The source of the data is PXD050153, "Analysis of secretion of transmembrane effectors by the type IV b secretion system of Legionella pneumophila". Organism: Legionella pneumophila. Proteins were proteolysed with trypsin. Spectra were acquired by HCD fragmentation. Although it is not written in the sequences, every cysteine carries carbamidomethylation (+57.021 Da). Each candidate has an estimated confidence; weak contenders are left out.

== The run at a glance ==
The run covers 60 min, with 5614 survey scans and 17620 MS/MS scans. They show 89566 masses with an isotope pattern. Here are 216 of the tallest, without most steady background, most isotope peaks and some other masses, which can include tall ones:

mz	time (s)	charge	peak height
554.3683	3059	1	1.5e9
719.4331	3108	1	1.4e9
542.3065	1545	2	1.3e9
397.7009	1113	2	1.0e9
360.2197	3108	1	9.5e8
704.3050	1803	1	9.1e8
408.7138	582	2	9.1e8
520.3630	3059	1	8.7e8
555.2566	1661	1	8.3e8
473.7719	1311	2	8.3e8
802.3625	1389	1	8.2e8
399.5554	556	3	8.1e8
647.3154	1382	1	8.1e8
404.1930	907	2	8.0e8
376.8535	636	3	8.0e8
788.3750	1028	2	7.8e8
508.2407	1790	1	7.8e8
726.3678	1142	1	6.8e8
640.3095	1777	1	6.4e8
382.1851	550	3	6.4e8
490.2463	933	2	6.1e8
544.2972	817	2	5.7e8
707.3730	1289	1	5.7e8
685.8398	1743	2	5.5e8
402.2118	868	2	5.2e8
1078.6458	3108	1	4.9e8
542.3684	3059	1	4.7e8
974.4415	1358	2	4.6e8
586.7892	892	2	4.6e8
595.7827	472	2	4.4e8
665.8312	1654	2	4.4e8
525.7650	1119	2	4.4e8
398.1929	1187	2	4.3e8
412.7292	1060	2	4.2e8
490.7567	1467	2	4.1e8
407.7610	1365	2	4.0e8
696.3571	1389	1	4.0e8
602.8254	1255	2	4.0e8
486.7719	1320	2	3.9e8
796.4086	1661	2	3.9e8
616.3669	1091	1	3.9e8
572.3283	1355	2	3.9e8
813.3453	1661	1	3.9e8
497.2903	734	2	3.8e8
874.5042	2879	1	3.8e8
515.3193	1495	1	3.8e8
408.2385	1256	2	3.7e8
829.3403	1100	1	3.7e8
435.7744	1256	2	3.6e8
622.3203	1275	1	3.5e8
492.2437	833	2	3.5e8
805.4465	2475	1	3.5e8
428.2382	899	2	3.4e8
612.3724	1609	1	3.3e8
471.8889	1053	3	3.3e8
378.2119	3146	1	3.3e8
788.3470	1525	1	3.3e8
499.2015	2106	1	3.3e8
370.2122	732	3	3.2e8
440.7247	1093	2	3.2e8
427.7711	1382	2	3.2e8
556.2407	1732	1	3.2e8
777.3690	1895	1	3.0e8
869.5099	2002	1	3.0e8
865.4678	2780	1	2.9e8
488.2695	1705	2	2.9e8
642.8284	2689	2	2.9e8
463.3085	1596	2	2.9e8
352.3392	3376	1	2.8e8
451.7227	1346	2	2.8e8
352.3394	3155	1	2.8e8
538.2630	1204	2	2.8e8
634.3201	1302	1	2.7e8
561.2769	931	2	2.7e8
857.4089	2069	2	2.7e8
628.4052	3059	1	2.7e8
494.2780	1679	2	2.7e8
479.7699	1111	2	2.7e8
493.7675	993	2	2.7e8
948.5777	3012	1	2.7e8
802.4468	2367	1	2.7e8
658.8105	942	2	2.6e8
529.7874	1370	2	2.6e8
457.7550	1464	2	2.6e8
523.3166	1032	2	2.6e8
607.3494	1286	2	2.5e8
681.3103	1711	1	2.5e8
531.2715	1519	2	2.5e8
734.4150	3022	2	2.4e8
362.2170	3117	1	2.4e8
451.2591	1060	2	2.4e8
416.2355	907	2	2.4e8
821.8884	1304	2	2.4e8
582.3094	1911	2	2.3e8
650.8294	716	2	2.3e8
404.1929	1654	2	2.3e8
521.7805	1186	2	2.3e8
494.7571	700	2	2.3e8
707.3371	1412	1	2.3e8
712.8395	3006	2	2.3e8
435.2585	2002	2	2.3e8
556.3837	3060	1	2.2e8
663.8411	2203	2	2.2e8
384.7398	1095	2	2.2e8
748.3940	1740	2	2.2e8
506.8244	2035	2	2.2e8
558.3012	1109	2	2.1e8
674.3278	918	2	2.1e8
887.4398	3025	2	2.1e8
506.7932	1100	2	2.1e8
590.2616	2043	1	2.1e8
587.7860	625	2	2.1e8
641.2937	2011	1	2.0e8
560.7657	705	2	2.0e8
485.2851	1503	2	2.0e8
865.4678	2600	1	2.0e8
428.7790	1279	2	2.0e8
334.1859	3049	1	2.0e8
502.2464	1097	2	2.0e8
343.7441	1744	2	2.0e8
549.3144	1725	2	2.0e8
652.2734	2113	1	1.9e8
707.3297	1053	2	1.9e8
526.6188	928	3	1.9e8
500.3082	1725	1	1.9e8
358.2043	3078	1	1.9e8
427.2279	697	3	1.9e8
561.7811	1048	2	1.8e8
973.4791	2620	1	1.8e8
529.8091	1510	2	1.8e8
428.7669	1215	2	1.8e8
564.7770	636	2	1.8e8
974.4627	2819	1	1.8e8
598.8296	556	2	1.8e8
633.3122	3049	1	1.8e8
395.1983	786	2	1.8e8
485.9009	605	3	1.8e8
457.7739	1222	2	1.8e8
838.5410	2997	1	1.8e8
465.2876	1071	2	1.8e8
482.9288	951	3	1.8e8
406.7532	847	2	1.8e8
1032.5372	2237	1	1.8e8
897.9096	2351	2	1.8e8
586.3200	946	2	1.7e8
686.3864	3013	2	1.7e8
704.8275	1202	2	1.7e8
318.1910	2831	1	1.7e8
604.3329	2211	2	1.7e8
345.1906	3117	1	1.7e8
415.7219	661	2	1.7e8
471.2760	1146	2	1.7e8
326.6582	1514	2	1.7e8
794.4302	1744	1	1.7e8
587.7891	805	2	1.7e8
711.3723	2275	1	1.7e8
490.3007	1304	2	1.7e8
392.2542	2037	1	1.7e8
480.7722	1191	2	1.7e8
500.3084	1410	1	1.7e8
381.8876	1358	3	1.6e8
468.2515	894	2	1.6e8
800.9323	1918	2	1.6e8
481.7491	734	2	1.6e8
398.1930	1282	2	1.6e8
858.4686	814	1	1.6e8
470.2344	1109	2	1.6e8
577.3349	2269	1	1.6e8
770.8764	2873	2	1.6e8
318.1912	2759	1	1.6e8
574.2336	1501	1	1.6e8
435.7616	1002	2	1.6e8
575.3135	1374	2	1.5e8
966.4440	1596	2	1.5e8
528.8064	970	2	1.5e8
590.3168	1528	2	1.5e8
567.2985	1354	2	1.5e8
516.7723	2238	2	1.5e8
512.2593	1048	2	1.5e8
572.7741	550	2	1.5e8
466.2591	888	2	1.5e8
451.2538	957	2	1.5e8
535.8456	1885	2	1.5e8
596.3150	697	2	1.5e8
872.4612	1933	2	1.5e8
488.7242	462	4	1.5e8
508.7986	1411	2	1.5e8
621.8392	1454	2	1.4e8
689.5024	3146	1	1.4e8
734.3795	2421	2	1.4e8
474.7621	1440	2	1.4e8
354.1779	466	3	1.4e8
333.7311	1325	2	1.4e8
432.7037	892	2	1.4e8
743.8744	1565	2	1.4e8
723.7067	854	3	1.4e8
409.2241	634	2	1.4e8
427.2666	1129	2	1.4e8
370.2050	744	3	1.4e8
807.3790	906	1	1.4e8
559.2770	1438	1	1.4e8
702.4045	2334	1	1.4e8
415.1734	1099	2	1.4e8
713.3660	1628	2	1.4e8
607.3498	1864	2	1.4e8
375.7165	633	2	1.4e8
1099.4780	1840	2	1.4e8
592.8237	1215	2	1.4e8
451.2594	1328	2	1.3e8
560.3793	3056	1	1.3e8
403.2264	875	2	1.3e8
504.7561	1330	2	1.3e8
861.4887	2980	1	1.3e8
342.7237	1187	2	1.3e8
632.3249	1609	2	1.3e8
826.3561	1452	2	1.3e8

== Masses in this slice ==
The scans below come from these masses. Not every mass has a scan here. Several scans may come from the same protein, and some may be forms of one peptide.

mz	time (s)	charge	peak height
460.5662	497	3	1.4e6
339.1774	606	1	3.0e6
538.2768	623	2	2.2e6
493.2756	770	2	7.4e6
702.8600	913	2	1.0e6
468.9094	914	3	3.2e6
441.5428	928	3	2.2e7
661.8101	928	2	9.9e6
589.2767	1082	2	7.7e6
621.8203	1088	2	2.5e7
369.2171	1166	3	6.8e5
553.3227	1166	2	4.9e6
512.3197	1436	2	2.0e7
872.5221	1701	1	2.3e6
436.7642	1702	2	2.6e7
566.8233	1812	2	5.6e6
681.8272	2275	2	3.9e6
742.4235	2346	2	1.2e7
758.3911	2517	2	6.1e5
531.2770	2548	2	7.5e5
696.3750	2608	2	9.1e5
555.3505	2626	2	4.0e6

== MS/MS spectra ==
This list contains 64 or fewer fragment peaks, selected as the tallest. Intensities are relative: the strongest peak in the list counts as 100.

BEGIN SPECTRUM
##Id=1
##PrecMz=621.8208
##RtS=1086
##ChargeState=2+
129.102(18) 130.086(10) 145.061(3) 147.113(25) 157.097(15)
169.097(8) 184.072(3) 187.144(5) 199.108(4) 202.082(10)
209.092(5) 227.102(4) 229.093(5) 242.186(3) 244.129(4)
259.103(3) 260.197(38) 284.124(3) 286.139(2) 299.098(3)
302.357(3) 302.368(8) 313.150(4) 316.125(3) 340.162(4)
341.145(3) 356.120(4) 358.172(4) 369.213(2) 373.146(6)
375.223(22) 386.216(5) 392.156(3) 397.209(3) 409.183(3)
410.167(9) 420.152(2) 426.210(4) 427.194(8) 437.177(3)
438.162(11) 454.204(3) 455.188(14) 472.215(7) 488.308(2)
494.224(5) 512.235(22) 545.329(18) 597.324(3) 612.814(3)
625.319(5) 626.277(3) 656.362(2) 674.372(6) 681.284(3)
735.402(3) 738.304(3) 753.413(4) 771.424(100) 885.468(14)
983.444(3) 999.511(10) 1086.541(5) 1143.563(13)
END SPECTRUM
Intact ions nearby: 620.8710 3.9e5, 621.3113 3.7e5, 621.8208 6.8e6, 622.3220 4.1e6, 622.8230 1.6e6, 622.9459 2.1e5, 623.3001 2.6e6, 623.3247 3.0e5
Labelled peaks: 771.424 (y7), 260.197 (y2), 147.113 (y1), 512.235 (int. PEGID), 375.223 (y3), 545.329 (y5), 129.102 (a2), 157.097 (b2), 885.468 (y8), 455.188 (b5-NH3), 1143.563 (y11), 999.511 (y9), 130.086 (y1-NH3), 202.082 (int. SN), 472.215 (b5), 674.372 (y6), 373.146 (int. GSNN), 386.216 (y7^2), 1086.541 (y10), 209.092 (int. PE-H2O), 229.093 (int. NN), 625.319 (int. PEGIDI), 227.102 (int. PE), 358.172 (b4), 244.129 (b3), 753.413 (y7-H2O), 199.108 (int. PE-CO), 340.162 (b4-H2O), 983.444 (b10), 316.125 (int. SNN), 284.124 (int. PEG), 145.061 (int. GS), 738.304 (b8-NH3), 612.814 (precursor-H2O^2), 341.145 (b4-NH3), 681.284 (b7-NH3), 242.186 (y2-H2O), 454.204 (b5-H2O), 259.103 (int. GSN), 397.209 (int. PEGI), 184.072 (int. SN-H2O), 656.362 (y6-H2O), 488.308 (y4), 286.139 (int. GID)
Peptide call: VGSNNPEGIDIK (confidence 0.99)

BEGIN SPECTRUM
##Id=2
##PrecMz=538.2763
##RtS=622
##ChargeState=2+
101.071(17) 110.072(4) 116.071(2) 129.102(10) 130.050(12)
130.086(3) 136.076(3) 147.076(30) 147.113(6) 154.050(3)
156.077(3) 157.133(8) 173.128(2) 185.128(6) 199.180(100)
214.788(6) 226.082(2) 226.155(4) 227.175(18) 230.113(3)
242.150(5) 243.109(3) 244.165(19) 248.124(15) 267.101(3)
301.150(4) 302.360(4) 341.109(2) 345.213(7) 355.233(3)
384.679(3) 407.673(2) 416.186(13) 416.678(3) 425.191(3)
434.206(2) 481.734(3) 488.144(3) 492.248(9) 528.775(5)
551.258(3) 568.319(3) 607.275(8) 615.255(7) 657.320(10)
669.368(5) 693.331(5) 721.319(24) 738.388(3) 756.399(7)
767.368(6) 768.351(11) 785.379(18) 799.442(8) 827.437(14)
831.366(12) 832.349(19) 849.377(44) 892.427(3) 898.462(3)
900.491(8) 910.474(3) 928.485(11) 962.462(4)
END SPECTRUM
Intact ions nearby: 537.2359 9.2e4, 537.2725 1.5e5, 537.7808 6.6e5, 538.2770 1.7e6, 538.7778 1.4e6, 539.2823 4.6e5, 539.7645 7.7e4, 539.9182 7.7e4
Labelled peaks: 199.180 (a2), 849.377 (y7), 721.319 (y6), 832.349 (y7-NH3), 244.165 (y2), 227.175 (b2), 785.379 (y7-CH4SO), 101.071 (immonium Q), 416.186 (y7-H2O^2), 831.366 (y7-H2O), 657.320 (y6-CH4SO), 129.102 (y1-H2O), 492.248 (y4), 607.275 (y5), 345.213 (y3), 147.113 (y1), 242.150 (int. IQ), 226.155 (y2-H2O), 962.462 (y8), 355.233 (b3), 425.191 (y7^2), 416.678 (y7-NH3^2), 243.109 (int. QN), 481.734 (y8^2), 130.086 (y1-NH3), 898.462 (y8-CH4SO)
Peptide call: LIQNDM(+15.99)TPK (confidence 0.99)

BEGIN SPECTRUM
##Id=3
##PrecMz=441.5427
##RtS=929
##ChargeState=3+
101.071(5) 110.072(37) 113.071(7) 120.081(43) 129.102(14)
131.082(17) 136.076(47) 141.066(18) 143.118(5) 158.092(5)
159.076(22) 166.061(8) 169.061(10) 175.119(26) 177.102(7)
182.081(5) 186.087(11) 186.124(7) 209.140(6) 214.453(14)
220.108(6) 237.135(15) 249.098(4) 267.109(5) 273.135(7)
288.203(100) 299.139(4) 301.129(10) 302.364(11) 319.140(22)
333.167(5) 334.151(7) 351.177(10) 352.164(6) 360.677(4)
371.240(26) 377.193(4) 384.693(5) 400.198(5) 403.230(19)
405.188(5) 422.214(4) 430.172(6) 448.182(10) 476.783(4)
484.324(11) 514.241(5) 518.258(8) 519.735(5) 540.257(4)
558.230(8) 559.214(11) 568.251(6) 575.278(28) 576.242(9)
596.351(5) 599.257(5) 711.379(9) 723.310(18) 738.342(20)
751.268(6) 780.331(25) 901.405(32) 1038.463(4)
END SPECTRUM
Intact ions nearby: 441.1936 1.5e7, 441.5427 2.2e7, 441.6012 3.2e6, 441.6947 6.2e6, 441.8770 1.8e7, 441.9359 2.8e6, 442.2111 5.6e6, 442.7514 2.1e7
Labelled peaks: 288.203 (y2), 136.076 (immonium Y), 110.072 (immonium H), 901.405 (y7), 575.278 (y5), 175.119 (y1), 738.342 (y6), 403.230 (y3), 237.135 (int. VH), 186.087 (b2), 301.129 (int. HY), 169.061 (b2-NH3), 351.177 (int. NVH), 518.258 (y4), 273.135 (int. HY-CO), 568.251 (b5-NH3), 209.140 (int. VH-CO), 519.735 (y8^2), 158.092 (a2), 405.188 (b4-NH3), 400.198 (int. VHY), 514.241 (int. NVHY), 422.214 (b4), 1038.463 (y8)
Peptide call: ANVHYYGDDIR (confidence 0.99)

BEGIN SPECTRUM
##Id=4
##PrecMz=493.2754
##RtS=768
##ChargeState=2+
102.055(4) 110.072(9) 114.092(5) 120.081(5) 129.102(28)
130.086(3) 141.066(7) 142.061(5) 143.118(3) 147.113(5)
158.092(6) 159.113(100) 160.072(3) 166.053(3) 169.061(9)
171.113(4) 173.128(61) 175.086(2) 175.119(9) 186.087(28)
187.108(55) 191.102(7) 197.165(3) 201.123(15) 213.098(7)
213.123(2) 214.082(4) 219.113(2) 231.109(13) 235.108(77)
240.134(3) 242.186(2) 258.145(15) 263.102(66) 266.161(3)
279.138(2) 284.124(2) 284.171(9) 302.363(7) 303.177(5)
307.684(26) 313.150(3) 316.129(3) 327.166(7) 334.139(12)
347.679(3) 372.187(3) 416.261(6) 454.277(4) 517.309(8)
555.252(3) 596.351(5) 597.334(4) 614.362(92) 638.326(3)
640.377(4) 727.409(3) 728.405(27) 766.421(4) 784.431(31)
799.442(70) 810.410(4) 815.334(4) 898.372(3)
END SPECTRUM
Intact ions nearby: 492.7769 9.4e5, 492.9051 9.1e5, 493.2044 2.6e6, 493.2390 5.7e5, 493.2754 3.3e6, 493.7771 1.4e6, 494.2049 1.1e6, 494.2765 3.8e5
Labelled peaks: 159.113 (a2), 614.362 (y5), 799.442 (y7), 187.108 (b2), 186.087 (int. AN), 728.405 (y6), 307.684 (y5^2), 258.145 (b3), 175.119 (y1), 517.309 (y4), 158.092 (y1-NH3), 416.261 (y3), 303.177 (y2), 596.351 (y5-H2O), 597.334 (y5-NH3), 171.113 (int. VA), 143.118 (int. VA-CO), 313.150 (int. NPT), 240.134 (b3-H2O), 372.187 (b4)
Peptide call: SVANPTLQR (confidence 0.99)

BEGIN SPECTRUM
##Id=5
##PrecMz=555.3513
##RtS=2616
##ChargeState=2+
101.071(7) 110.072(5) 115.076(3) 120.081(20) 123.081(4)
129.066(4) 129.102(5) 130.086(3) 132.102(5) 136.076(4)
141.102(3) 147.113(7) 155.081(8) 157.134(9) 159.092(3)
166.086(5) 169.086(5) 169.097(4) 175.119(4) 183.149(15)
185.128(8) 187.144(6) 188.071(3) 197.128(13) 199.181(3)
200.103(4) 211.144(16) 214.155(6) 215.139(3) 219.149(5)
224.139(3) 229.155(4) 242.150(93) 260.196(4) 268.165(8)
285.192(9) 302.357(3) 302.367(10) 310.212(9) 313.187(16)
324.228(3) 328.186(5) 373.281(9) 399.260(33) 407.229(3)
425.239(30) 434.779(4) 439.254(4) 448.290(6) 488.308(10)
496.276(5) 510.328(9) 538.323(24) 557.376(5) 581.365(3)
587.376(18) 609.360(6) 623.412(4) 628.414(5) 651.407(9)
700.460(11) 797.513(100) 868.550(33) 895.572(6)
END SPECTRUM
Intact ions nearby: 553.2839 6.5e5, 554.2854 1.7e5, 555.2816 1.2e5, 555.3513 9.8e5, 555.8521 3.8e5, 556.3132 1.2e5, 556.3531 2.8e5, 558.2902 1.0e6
Labelled peaks: 797.513 (y7), 242.150 (b3), 399.260 (y7^2), 868.550 (y8), 425.239 (int. PIVD), 538.323 (int. PIVDI), 587.376 (y5), 211.144 (int. PI), 313.187 (b4), 183.149 (int. PI-CO), 700.460 (y6), 488.308 (y4), 285.192 (a4), 651.407 (int. PIVDIL), 157.134 (int. AI-CO), 373.281 (y3), 310.212 (int. PIV), 185.128 (int. AI), 101.071 (a2), 147.113 (y1), 214.155 (a3), 129.102 (y1-H2O), 328.186 (int. IVD), 129.066 (b2), 169.097 (int. AP), 260.196 (y2), 434.779 (y8^2), 141.102 (int. AP-CO), 224.139 (b3-H2O), 130.086 (y1-NH3)
Peptide call: GAIAPIVDILK (confidence 0.99)

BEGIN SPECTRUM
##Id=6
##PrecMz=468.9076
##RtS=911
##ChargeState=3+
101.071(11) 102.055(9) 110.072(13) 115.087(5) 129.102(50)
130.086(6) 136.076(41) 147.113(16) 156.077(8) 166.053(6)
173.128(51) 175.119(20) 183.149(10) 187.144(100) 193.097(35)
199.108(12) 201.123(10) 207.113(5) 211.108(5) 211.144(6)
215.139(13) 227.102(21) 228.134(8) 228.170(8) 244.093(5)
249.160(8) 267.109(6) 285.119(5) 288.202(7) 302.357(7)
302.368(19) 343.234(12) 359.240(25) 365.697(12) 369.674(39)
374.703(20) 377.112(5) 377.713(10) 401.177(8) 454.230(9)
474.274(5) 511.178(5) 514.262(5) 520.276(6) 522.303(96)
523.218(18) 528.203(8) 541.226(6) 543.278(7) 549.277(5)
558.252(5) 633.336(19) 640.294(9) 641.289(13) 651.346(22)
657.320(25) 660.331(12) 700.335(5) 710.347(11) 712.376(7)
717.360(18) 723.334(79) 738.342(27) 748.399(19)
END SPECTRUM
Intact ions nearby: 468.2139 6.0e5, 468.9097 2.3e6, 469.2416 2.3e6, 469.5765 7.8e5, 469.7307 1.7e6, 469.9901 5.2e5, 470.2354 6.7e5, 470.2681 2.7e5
Labelled peaks: 522.303 (y4), 136.076 (immonium Y), 657.320 (b6), 359.240 (y3), 651.346 (y5), 175.119 (y1), 374.703 (y6^2), 748.399 (y6), 633.336 (y5-H2O), 365.697 (y6-H2O^2), 199.108 (b4-NH3^2), 640.294 (b6-NH3), 102.055 (immonium E), 228.170 (b2), 543.278 (b5), 288.202 (y2), 211.144 (b2-NH3)
Peptide call: VKEGENPEYALR (confidence 0.99)

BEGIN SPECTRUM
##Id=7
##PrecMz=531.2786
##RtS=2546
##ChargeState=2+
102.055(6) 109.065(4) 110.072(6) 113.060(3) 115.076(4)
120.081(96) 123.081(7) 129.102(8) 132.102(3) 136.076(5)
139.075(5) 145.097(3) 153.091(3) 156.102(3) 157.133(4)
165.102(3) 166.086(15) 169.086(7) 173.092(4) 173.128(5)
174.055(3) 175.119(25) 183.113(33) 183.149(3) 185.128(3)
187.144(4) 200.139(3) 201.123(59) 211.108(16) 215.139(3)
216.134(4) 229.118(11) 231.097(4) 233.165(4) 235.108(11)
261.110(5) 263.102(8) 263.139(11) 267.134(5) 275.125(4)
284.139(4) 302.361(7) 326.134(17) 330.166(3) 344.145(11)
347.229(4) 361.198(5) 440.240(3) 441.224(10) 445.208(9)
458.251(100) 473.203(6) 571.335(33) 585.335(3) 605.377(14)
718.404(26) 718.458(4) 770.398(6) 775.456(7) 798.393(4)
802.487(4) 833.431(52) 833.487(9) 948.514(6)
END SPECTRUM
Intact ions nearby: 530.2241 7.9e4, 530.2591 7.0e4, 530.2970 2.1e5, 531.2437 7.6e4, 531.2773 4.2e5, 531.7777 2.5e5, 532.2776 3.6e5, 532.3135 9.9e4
Labelled peaks: 458.251 (y3), 120.081 (immonium F), 201.123 (a2), 833.431 (y6), 571.335 (y4), 718.404 (y5), 175.119 (y1), 326.134 (b3-H2O), 211.108 (b2-H2O), 344.145 (b3), 229.118 (b2), 235.108 (int. DF-CO), 441.224 (y3-NH3), 263.102 (int. DF), 102.055 (a1), 473.203 (b4-H2O), 361.198 (y2), 284.139 (int. PW), 440.240 (y3-H2O)
Peptide call: EVDFLPWR (confidence 0.90)
Looks chimeric with: LDDLGFILR, charge 2, m/z 531.30; its peaks: 605.377 (y5), 718.458 (y6), 833.487 (y7), 948.514 (y8)

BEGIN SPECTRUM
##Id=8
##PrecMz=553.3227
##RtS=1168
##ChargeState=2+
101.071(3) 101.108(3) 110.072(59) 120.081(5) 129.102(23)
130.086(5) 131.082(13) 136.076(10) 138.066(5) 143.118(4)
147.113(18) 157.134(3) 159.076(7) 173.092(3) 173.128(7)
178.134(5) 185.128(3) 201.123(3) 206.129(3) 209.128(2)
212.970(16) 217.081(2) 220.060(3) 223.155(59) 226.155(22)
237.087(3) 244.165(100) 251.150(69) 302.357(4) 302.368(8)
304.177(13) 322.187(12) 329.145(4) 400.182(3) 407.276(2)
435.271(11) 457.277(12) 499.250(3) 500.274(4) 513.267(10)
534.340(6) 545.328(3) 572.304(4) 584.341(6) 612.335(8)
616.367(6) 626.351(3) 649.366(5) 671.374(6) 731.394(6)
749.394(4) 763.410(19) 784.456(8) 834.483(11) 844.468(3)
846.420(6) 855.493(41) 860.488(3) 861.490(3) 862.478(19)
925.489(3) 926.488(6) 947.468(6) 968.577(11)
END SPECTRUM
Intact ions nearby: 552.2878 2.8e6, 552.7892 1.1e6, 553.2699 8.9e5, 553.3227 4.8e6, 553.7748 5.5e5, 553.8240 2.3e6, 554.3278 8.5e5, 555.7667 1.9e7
Labelled peaks: 244.165 (y2), 251.150 (b2), 110.072 (immonium H), 223.155 (a2), 855.493 (y9), 129.102 (y1-H2O), 226.155 (y2-H2O), 862.478 (b9), 763.410 (b8), 147.113 (y1), 304.177 (b3-H2O), 322.187 (b3), 457.277 (y5), 435.271 (b4), 834.483 (a9), 968.577 (y10), 784.456 (y8), 671.374 (y7), 534.340 (b5), 130.086 (y1-NH3), 649.366 (b6), 329.145 (int. VDGG), 572.304 (y6), 101.108 (immonium K), 185.128 (int. LA), 844.468 (b9-H2O), 157.134 (int. LA-CO), 407.276 (a4)
Peptide call: HLAIVDGGVPK (confidence 0.99)

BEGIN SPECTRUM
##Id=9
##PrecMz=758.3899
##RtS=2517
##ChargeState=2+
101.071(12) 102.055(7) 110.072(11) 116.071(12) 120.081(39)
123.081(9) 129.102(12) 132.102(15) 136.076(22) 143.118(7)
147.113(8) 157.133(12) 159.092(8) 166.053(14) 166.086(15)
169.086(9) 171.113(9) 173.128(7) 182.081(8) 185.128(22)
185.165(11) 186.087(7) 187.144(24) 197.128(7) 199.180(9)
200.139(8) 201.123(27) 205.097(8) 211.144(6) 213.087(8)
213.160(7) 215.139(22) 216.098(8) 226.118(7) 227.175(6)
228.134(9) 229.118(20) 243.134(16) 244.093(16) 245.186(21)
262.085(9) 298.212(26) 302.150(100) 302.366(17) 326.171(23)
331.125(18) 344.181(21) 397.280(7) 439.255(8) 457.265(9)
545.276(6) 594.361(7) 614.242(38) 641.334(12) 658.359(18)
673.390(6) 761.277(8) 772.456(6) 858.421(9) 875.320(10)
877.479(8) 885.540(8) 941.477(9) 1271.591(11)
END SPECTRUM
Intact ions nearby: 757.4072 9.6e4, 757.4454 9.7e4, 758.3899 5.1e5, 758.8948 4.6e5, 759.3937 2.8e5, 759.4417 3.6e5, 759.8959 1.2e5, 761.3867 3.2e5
Labelled peaks: 298.212 (b3), 185.128 (b2), 245.186 (y2), 658.359 (b6), 132.102 (y1), 101.071 (immonium Q), 157.133 (a2), 641.334 (b6-NH3), 1271.591 (b12), 941.477 (b9), 858.421 (y8), 877.479 (b9-CH4SO), 594.361 (b6-CH4SO), 397.280 (b4), 227.175 (y2-H2O)
Peptide call: LALVNM(+15.99)PDASQDLL (confidence 0.99)

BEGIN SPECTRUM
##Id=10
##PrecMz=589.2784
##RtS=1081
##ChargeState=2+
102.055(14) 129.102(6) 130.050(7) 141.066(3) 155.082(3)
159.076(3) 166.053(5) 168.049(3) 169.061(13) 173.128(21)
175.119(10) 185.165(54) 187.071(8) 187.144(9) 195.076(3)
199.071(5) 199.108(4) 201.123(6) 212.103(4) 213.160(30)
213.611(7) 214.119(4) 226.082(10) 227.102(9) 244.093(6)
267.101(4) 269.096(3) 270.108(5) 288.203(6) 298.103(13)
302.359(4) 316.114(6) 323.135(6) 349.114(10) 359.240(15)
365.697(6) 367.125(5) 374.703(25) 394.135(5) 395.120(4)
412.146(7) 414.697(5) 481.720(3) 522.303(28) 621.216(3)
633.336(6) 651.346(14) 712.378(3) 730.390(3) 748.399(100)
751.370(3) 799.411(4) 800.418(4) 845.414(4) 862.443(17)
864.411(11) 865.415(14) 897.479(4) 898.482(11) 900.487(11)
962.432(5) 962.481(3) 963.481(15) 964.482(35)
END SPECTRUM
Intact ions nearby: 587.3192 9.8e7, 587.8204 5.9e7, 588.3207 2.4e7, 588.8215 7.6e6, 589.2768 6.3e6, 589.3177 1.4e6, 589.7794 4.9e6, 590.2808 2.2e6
Against scan 6, the neutral mass is about 227.16 Da lighter. Shared peaks include scan 6's y1, y2, y3, y4, y5, y6 and y6^2. Moved by the same mass: that scan's b5 to 316.114 (b3 here).
Labelled peaks: 748.399 (y6), 522.303 (y4), 374.703 (y6^2), 862.443 (y7), 359.240 (y3), 651.346 (y5), 102.055 (a1), 169.061 (b2-H2O), 298.103 (b3-H2O), 175.119 (y1), 226.082 (int. EN-H2O), 227.102 (int. PE), 187.071 (b2), 412.146 (b4-H2O), 288.203 (y2), 365.697 (y6-H2O^2), 316.114 (b3), 244.093 (int. EN), 633.336 (y5-H2O), 212.103 (int. NP), 845.414 (y7-NH3), 199.108 (int. PE-CO), 159.076 (a2), 730.390 (y6-H2O)
Peptide call: EGENPEYALR (confidence 0.99)

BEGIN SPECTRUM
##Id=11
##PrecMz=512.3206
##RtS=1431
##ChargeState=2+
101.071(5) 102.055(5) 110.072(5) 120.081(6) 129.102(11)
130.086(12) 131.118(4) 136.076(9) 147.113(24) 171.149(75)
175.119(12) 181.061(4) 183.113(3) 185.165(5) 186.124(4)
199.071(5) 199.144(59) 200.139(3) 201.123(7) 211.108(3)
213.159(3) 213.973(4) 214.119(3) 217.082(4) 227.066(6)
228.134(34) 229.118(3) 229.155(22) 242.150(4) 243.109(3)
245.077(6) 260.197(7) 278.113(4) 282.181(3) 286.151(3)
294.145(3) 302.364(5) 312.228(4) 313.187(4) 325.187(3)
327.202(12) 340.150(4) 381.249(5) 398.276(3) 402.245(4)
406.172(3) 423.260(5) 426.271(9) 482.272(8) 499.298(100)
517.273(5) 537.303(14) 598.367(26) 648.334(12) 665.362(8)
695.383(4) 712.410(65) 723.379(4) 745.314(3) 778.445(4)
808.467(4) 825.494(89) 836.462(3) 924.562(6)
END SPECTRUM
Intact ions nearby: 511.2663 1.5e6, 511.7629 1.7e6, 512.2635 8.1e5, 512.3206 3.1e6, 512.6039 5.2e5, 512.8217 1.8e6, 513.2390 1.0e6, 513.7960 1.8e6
Labelled peaks: 499.298 (y4), 825.494 (y7), 171.149 (a2), 712.410 (y6), 199.144 (b2), 228.134 (int. IN), 598.367 (y5), 175.119 (y1), 327.202 (int. VIN), 426.271 (b4), 482.272 (y4-NH3), 924.562 (y8), 185.165 (int. VI-CO), 101.071 (immonium Q), 312.228 (b3), 695.383 (y6-NH3), 808.467 (y7-NH3), 402.245 (y3), 186.124 (int. NV-CO), 200.139 (int. IN-CO), 214.119 (int. NV), 213.159 (int. VI), 325.187 (int. PVQ), 286.151 (y2-NH3), 398.276 (a4)
Peptide call: VVINVPVQR (confidence 0.99)

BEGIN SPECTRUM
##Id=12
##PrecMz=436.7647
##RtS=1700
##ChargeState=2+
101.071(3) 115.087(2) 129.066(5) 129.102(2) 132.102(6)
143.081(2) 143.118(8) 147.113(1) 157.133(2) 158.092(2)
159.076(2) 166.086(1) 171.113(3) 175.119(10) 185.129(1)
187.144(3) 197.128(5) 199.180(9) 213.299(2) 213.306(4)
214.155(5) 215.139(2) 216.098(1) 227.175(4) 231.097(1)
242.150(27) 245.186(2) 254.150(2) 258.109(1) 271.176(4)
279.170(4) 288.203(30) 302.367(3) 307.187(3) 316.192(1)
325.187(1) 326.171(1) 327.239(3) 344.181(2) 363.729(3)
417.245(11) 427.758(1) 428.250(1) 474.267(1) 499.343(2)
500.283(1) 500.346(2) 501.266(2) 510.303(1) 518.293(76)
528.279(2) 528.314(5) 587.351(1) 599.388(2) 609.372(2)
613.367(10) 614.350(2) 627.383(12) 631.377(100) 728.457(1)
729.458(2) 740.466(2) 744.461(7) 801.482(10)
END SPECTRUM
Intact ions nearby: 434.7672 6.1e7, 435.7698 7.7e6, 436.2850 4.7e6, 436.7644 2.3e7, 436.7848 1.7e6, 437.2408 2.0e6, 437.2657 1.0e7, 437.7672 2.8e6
Labelled peaks: 631.377 (y5), 518.293 (y4), 288.203 (y2), 242.150 (b3), 417.245 (y3), 175.119 (y1), 801.482 (y7), 613.367 (y5-H2O), 199.180 (int. IL-CO), 143.118 (int. GI-CO), 744.461 (y6), 129.066 (b2), 197.128 (int. LT-H2O), 214.155 (a3), 271.176 (y2-NH3), 227.175 (int. IL), 171.113 (int. GI), 363.729 (y6-H2O^2), 101.071 (a2), 307.187 (y5-H2O^2), 187.144 (int. LT-CO), 215.139 (int. LT), 501.266 (y4-NH3), 158.092 (y1-NH3), 344.181 (int. LTE), 614.350 (y5-NH3), 326.171 (int. LTE-H2O), 231.097 (int. TE), 500.283 (y4-H2O), 316.192 (y5^2), 428.250 (precursor-NH3^2), 427.758 (precursor-H2O^2)
Peptide call: AGILTELR (confidence 0.99)

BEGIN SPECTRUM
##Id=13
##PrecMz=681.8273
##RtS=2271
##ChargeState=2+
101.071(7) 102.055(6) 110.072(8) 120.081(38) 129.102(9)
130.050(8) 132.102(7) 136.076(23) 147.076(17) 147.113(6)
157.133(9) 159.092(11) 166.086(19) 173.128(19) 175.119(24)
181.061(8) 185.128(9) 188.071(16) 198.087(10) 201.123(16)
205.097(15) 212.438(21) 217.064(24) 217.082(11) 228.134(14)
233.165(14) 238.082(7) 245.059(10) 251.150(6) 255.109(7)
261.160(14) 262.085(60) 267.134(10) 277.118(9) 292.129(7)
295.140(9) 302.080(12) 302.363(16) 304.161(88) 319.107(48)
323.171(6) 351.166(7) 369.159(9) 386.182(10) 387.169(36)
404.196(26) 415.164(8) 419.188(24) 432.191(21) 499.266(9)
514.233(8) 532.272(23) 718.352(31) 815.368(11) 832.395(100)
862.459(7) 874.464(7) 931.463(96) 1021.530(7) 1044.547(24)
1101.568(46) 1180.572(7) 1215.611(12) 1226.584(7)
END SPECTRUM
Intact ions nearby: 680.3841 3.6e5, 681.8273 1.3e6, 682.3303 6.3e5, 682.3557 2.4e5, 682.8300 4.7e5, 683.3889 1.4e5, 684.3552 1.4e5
Labelled peaks: 832.395 (y6), 931.463 (y7), 304.161 (y2), 262.085 (b2), 319.107 (b3), 1101.568 (y9), 718.352 (y5), 404.196 (a4), 419.188 (y3), 175.119 (y1), 1044.547 (y8), 532.272 (y4), 432.191 (b4), 1215.611 (y10), 302.080 (b3-NH3), 159.092 (immonium W), 815.368 (y6-NH3), 245.059 (b2-NH3), 198.087 (b2-CH4SO), 514.233 (b5-NH3), 415.164 (b4-NH3), 351.166 (y5-NH3^2), 255.109 (b3-CH4SO), 102.055 (immonium E)
Peptide call: M(+15.99)NGLVNWLDER (confidence 0.99)

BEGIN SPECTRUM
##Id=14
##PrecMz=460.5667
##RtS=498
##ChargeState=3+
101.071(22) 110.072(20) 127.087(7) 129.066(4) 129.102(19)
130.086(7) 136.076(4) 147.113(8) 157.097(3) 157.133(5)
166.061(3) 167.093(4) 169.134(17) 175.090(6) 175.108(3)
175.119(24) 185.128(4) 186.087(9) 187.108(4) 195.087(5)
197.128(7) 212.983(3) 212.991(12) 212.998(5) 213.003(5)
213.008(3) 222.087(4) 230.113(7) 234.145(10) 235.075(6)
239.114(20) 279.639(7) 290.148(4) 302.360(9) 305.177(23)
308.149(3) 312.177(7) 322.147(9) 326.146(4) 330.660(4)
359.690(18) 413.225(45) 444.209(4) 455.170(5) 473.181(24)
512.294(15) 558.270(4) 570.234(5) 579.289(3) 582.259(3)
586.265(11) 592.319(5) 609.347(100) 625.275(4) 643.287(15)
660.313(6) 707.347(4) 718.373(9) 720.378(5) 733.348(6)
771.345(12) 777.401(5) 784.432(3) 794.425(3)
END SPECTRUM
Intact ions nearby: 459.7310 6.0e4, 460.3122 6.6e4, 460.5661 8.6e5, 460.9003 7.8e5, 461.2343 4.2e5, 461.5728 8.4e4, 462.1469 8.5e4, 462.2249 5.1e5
Labelled peaks: 609.347 (y5), 413.225 (y3), 175.119 (y1), 473.181 (b4), 305.177 (y5^2), 101.071 (immonium Q), 110.072 (immonium H), 239.114 (b2), 169.134 (int. PV-CO), 643.287 (b6), 512.294 (y4), 771.345 (b7), 586.265 (b5), 186.087 (int. GQ), 322.147 (b6^2), 312.177 (y2), 197.128 (int. PV), 235.075 (int. SM(+15.99)), 720.378 (y6-NH3), 592.319 (y5-NH3), 777.401 (y7-NH3), 455.170 (b4-H2O), 326.146 (b3), 625.275 (b6-H2O), 707.347 (b7-CH4SO), 558.270 (a5), 794.425 (y7), 579.289 (b6-CH4SO)
Peptide call: THSM(+15.99)LGQPVTHR (confidence 0.99)

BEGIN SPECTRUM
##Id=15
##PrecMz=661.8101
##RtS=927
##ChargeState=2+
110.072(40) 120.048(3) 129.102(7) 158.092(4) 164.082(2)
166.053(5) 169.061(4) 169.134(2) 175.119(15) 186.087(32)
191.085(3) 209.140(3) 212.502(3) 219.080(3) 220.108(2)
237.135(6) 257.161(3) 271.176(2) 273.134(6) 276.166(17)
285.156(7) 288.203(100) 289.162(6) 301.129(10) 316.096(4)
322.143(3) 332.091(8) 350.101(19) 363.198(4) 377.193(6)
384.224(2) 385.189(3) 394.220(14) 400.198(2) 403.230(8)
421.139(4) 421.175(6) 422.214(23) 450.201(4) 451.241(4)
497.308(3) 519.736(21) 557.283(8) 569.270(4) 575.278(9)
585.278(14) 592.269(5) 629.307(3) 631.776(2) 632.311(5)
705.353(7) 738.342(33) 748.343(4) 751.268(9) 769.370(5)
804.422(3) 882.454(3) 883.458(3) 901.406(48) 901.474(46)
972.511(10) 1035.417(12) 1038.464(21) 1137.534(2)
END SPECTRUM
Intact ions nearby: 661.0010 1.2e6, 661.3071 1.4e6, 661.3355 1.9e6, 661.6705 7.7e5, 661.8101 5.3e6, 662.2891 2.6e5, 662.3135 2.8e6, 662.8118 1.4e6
Same neutral mass as scan 3, at another charge and at about the same time. Recurring here: that scan's y1, y2, y3, y5, y6, y7, y8 and y8^2.
Labelled peaks: 288.203 (y2), 901.406 (y7), 110.072 (immonium H), 738.342 (y6), 186.087 (b2), 422.214 (b4), 519.736 (y8^2), 1038.464 (y8), 175.119 (y1), 394.220 (a4), 585.278 (b5), 1035.417 (b9), 301.129 (int. HY), 575.278 (y5), 403.230 (y3), 557.283 (a5), 285.156 (b3), 273.134 (int. HY-CO), 237.135 (int. VH), 569.270 (y9^2), 169.061 (b2-NH3), 748.343 (b6), 158.092 (a2), 209.140 (int. VH-CO), 257.161 (a3), 1137.534 (y9), 271.176 (y2-NH3), 400.198 (int. VHY)
Peptide call: ANVHYYGDDIR (confidence 0.99)

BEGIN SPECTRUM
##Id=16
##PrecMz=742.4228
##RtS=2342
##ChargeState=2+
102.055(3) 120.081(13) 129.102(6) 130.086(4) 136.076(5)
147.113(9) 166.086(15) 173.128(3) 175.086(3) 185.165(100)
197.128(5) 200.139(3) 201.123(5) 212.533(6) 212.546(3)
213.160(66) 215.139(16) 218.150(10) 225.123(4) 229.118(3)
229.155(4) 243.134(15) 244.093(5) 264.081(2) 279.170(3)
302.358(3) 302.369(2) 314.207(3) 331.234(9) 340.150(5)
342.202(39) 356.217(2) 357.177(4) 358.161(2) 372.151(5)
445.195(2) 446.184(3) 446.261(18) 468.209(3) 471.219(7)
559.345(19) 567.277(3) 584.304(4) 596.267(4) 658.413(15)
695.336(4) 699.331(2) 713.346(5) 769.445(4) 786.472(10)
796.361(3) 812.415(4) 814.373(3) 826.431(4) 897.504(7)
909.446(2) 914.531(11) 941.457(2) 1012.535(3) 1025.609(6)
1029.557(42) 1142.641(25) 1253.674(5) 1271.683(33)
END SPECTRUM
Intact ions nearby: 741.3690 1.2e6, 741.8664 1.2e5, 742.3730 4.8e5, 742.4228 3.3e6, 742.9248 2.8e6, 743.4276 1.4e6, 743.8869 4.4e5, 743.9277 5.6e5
Labelled peaks: 185.165 (a2), 213.160 (b2), 1029.557 (y9), 342.202 (b3), 1271.683 (y11), 1142.641 (y10), 559.345 (y5), 446.261 (y4), 215.139 (int. IE-CO), 658.413 (y6), 243.134 (int. IE), 914.531 (y8), 218.150 (y2), 786.472 (y7), 147.113 (y1), 331.234 (y3), 897.504 (y8-NH3), 471.219 (int. DQQV), 129.102 (y1-H2O), 372.151 (int. DQQ), 201.123 (y2-NH3), 1253.674 (y11-H2O), 244.093 (int. DQ), 340.150 (int. EID-H2O), 769.445 (y7-NH3), 130.086 (y1-NH3), 225.123 (int. IE-H2O), 357.177 (int. IDQ), 826.431 (b7), 229.118 (int. ID), 102.055 (immonium E), 200.139 (y2-H2O), 314.207 (a3), 1012.535 (y9-NH3), 358.161 (int. EID), 356.217 (int. IEI)
Peptide call: VIEIDQQVIDLAK (confidence 0.99)

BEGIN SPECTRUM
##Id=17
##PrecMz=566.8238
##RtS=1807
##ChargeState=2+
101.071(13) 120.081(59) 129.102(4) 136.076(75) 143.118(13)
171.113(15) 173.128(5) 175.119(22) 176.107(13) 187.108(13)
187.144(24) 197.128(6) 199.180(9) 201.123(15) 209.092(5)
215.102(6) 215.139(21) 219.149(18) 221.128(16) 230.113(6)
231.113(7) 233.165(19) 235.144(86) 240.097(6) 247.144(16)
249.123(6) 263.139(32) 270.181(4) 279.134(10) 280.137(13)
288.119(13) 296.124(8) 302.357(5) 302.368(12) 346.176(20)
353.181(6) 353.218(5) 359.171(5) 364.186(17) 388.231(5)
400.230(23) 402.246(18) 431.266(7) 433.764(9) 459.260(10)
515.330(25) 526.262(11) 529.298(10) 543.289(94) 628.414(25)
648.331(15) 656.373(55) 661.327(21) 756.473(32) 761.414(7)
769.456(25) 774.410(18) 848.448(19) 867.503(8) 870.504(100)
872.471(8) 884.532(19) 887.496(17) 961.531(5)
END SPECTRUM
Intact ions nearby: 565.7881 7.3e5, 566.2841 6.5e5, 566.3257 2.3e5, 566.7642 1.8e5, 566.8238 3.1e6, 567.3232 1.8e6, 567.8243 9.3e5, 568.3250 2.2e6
Labelled peaks: 120.081 (immonium F), 756.473 (y6), 515.330 (y4), 628.414 (y5), 175.119 (y1), 884.532 (y7), 402.246 (y3), 221.128 (a2), 101.071 (immonium Q), 867.503 (y7-NH3), 231.113 (b2-H2O), 249.123 (b2), 359.171 (b3-H2O)
Peptide call: FTQQLINLR (confidence 0.90)

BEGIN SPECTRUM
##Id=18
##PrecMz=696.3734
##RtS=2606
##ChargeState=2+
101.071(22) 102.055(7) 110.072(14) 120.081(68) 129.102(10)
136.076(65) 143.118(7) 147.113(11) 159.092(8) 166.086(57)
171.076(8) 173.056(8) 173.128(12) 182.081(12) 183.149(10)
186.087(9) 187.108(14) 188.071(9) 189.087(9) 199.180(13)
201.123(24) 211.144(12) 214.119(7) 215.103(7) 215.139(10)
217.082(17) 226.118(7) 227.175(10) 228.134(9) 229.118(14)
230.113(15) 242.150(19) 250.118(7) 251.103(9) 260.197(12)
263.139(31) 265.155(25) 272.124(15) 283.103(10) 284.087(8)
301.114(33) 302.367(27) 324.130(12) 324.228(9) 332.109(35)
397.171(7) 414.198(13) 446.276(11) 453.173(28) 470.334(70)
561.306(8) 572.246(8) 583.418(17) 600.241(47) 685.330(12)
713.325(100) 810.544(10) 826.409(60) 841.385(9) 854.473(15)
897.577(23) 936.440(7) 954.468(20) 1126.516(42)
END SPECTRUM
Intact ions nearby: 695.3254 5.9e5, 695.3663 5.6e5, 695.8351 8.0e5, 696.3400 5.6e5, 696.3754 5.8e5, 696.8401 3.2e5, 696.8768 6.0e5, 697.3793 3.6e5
Labelled peaks: 470.334 (y4), 136.076 (immonium Y), 332.109 (b3), 897.577 (y8), 217.082 (b2), 583.418 (y5), 260.197 (y2), 147.113 (y1), 810.544 (y7), 129.102 (y1-H2O), 324.228 (int. IIP), 189.087 (a2)
Peptide call: TDDYSNIIPLLK (confidence 0.99)

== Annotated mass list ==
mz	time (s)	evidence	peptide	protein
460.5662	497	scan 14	THSM(+15.99)LGQPVTHR	Lpg2912 family Dot/Icm T4SS effector (A0AAN5PHT4)
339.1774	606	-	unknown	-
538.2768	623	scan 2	LIQNDM(+15.99)TPK	Lpg2912 family Dot/Icm T4SS effector (A0AAN5PHT4)
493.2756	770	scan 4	SVANPTLQR	qcrB
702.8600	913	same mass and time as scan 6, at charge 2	VKEGENPEYALR	rpsU
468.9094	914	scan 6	VKEGENPEYALR	rpsU
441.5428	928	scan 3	ANVHYYGDDIR	Secreted protein (A0A378K3I2)
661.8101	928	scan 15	ANVHYYGDDIR	Secreted protein (A0A378K3I2)
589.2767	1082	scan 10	EGENPEYALR	rpsU
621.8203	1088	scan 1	VGSNNPEGIDIK	qcrB
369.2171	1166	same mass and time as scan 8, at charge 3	HLAIVDGGVPK	Lpg2912 family Dot/Icm T4SS effector (A0AAN5PHT4)
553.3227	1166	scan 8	HLAIVDGGVPK	Lpg2912 family Dot/Icm T4SS effector (A0AAN5PHT4)
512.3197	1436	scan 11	VVINVPVQR	Secreted protein (A0A378K3I2)
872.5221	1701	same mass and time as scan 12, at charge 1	AGILTELR	rpsU
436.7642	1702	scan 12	AGILTELR	rpsU
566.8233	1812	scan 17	FTQQLINLR	Lpg2912 family Dot/Icm T4SS effector (A0AAN5PHT4)
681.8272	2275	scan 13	M(+15.99)NGLVNWLDER	qcrB
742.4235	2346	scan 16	VIEIDQQVIDLAK	Spermidine synthase (A0AAN5PH18)
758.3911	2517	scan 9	LALVNM(+15.99)PDASQDLL	Spermidine synthase (A0AAN5PH18)
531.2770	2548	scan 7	EVDFLPWR	Spermidine synthase (A0AAN5PH18)
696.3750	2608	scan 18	TDDYSNIIPLLK	Spermidine synthase (A0AAN5PH18)
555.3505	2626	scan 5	GAIAPIVDILK	Spermidine synthase (A0AAN5PH18)

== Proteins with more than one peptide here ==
- Scans 1, 4 and 13: 3 peptides of Cytochrome b (qcrB, A0A378KB87). These scans cover residues 1-11, 175-183 and 210-221 of its 404 residues.
- Scans 2, 8, 14 and 17: 4 peptides of Lpg2912 family Dot/Icm T4SS effector (JBJ86_03715, A0AAN5PHT4). These scans cover residues 61-69, 263-273, 356-367 and 464-472 of its 495 residues.
- Scans 3, 11 and 15: 2 peptides of Secreted protein (NCTC12000_00749, A0A378K3I2). These scans cover residues 39-49 and 81-89 of its 114 residues.
- Scans 5, 7, 9, 16 and 18: 5 peptides of Spermidine synthase (JBJ86_09185, A0AAN5PH18). These scans cover residues 213-220, 506-516, 546-558, 582-595 and 703-714 of its 715 residues.
- Scans 6, 10 and 12: 3 peptides of Small ribosomal subunit protein bS21 (rpsU, Q5ZT07). These scans cover residues 6-17 and 26-33 of its 79 residues.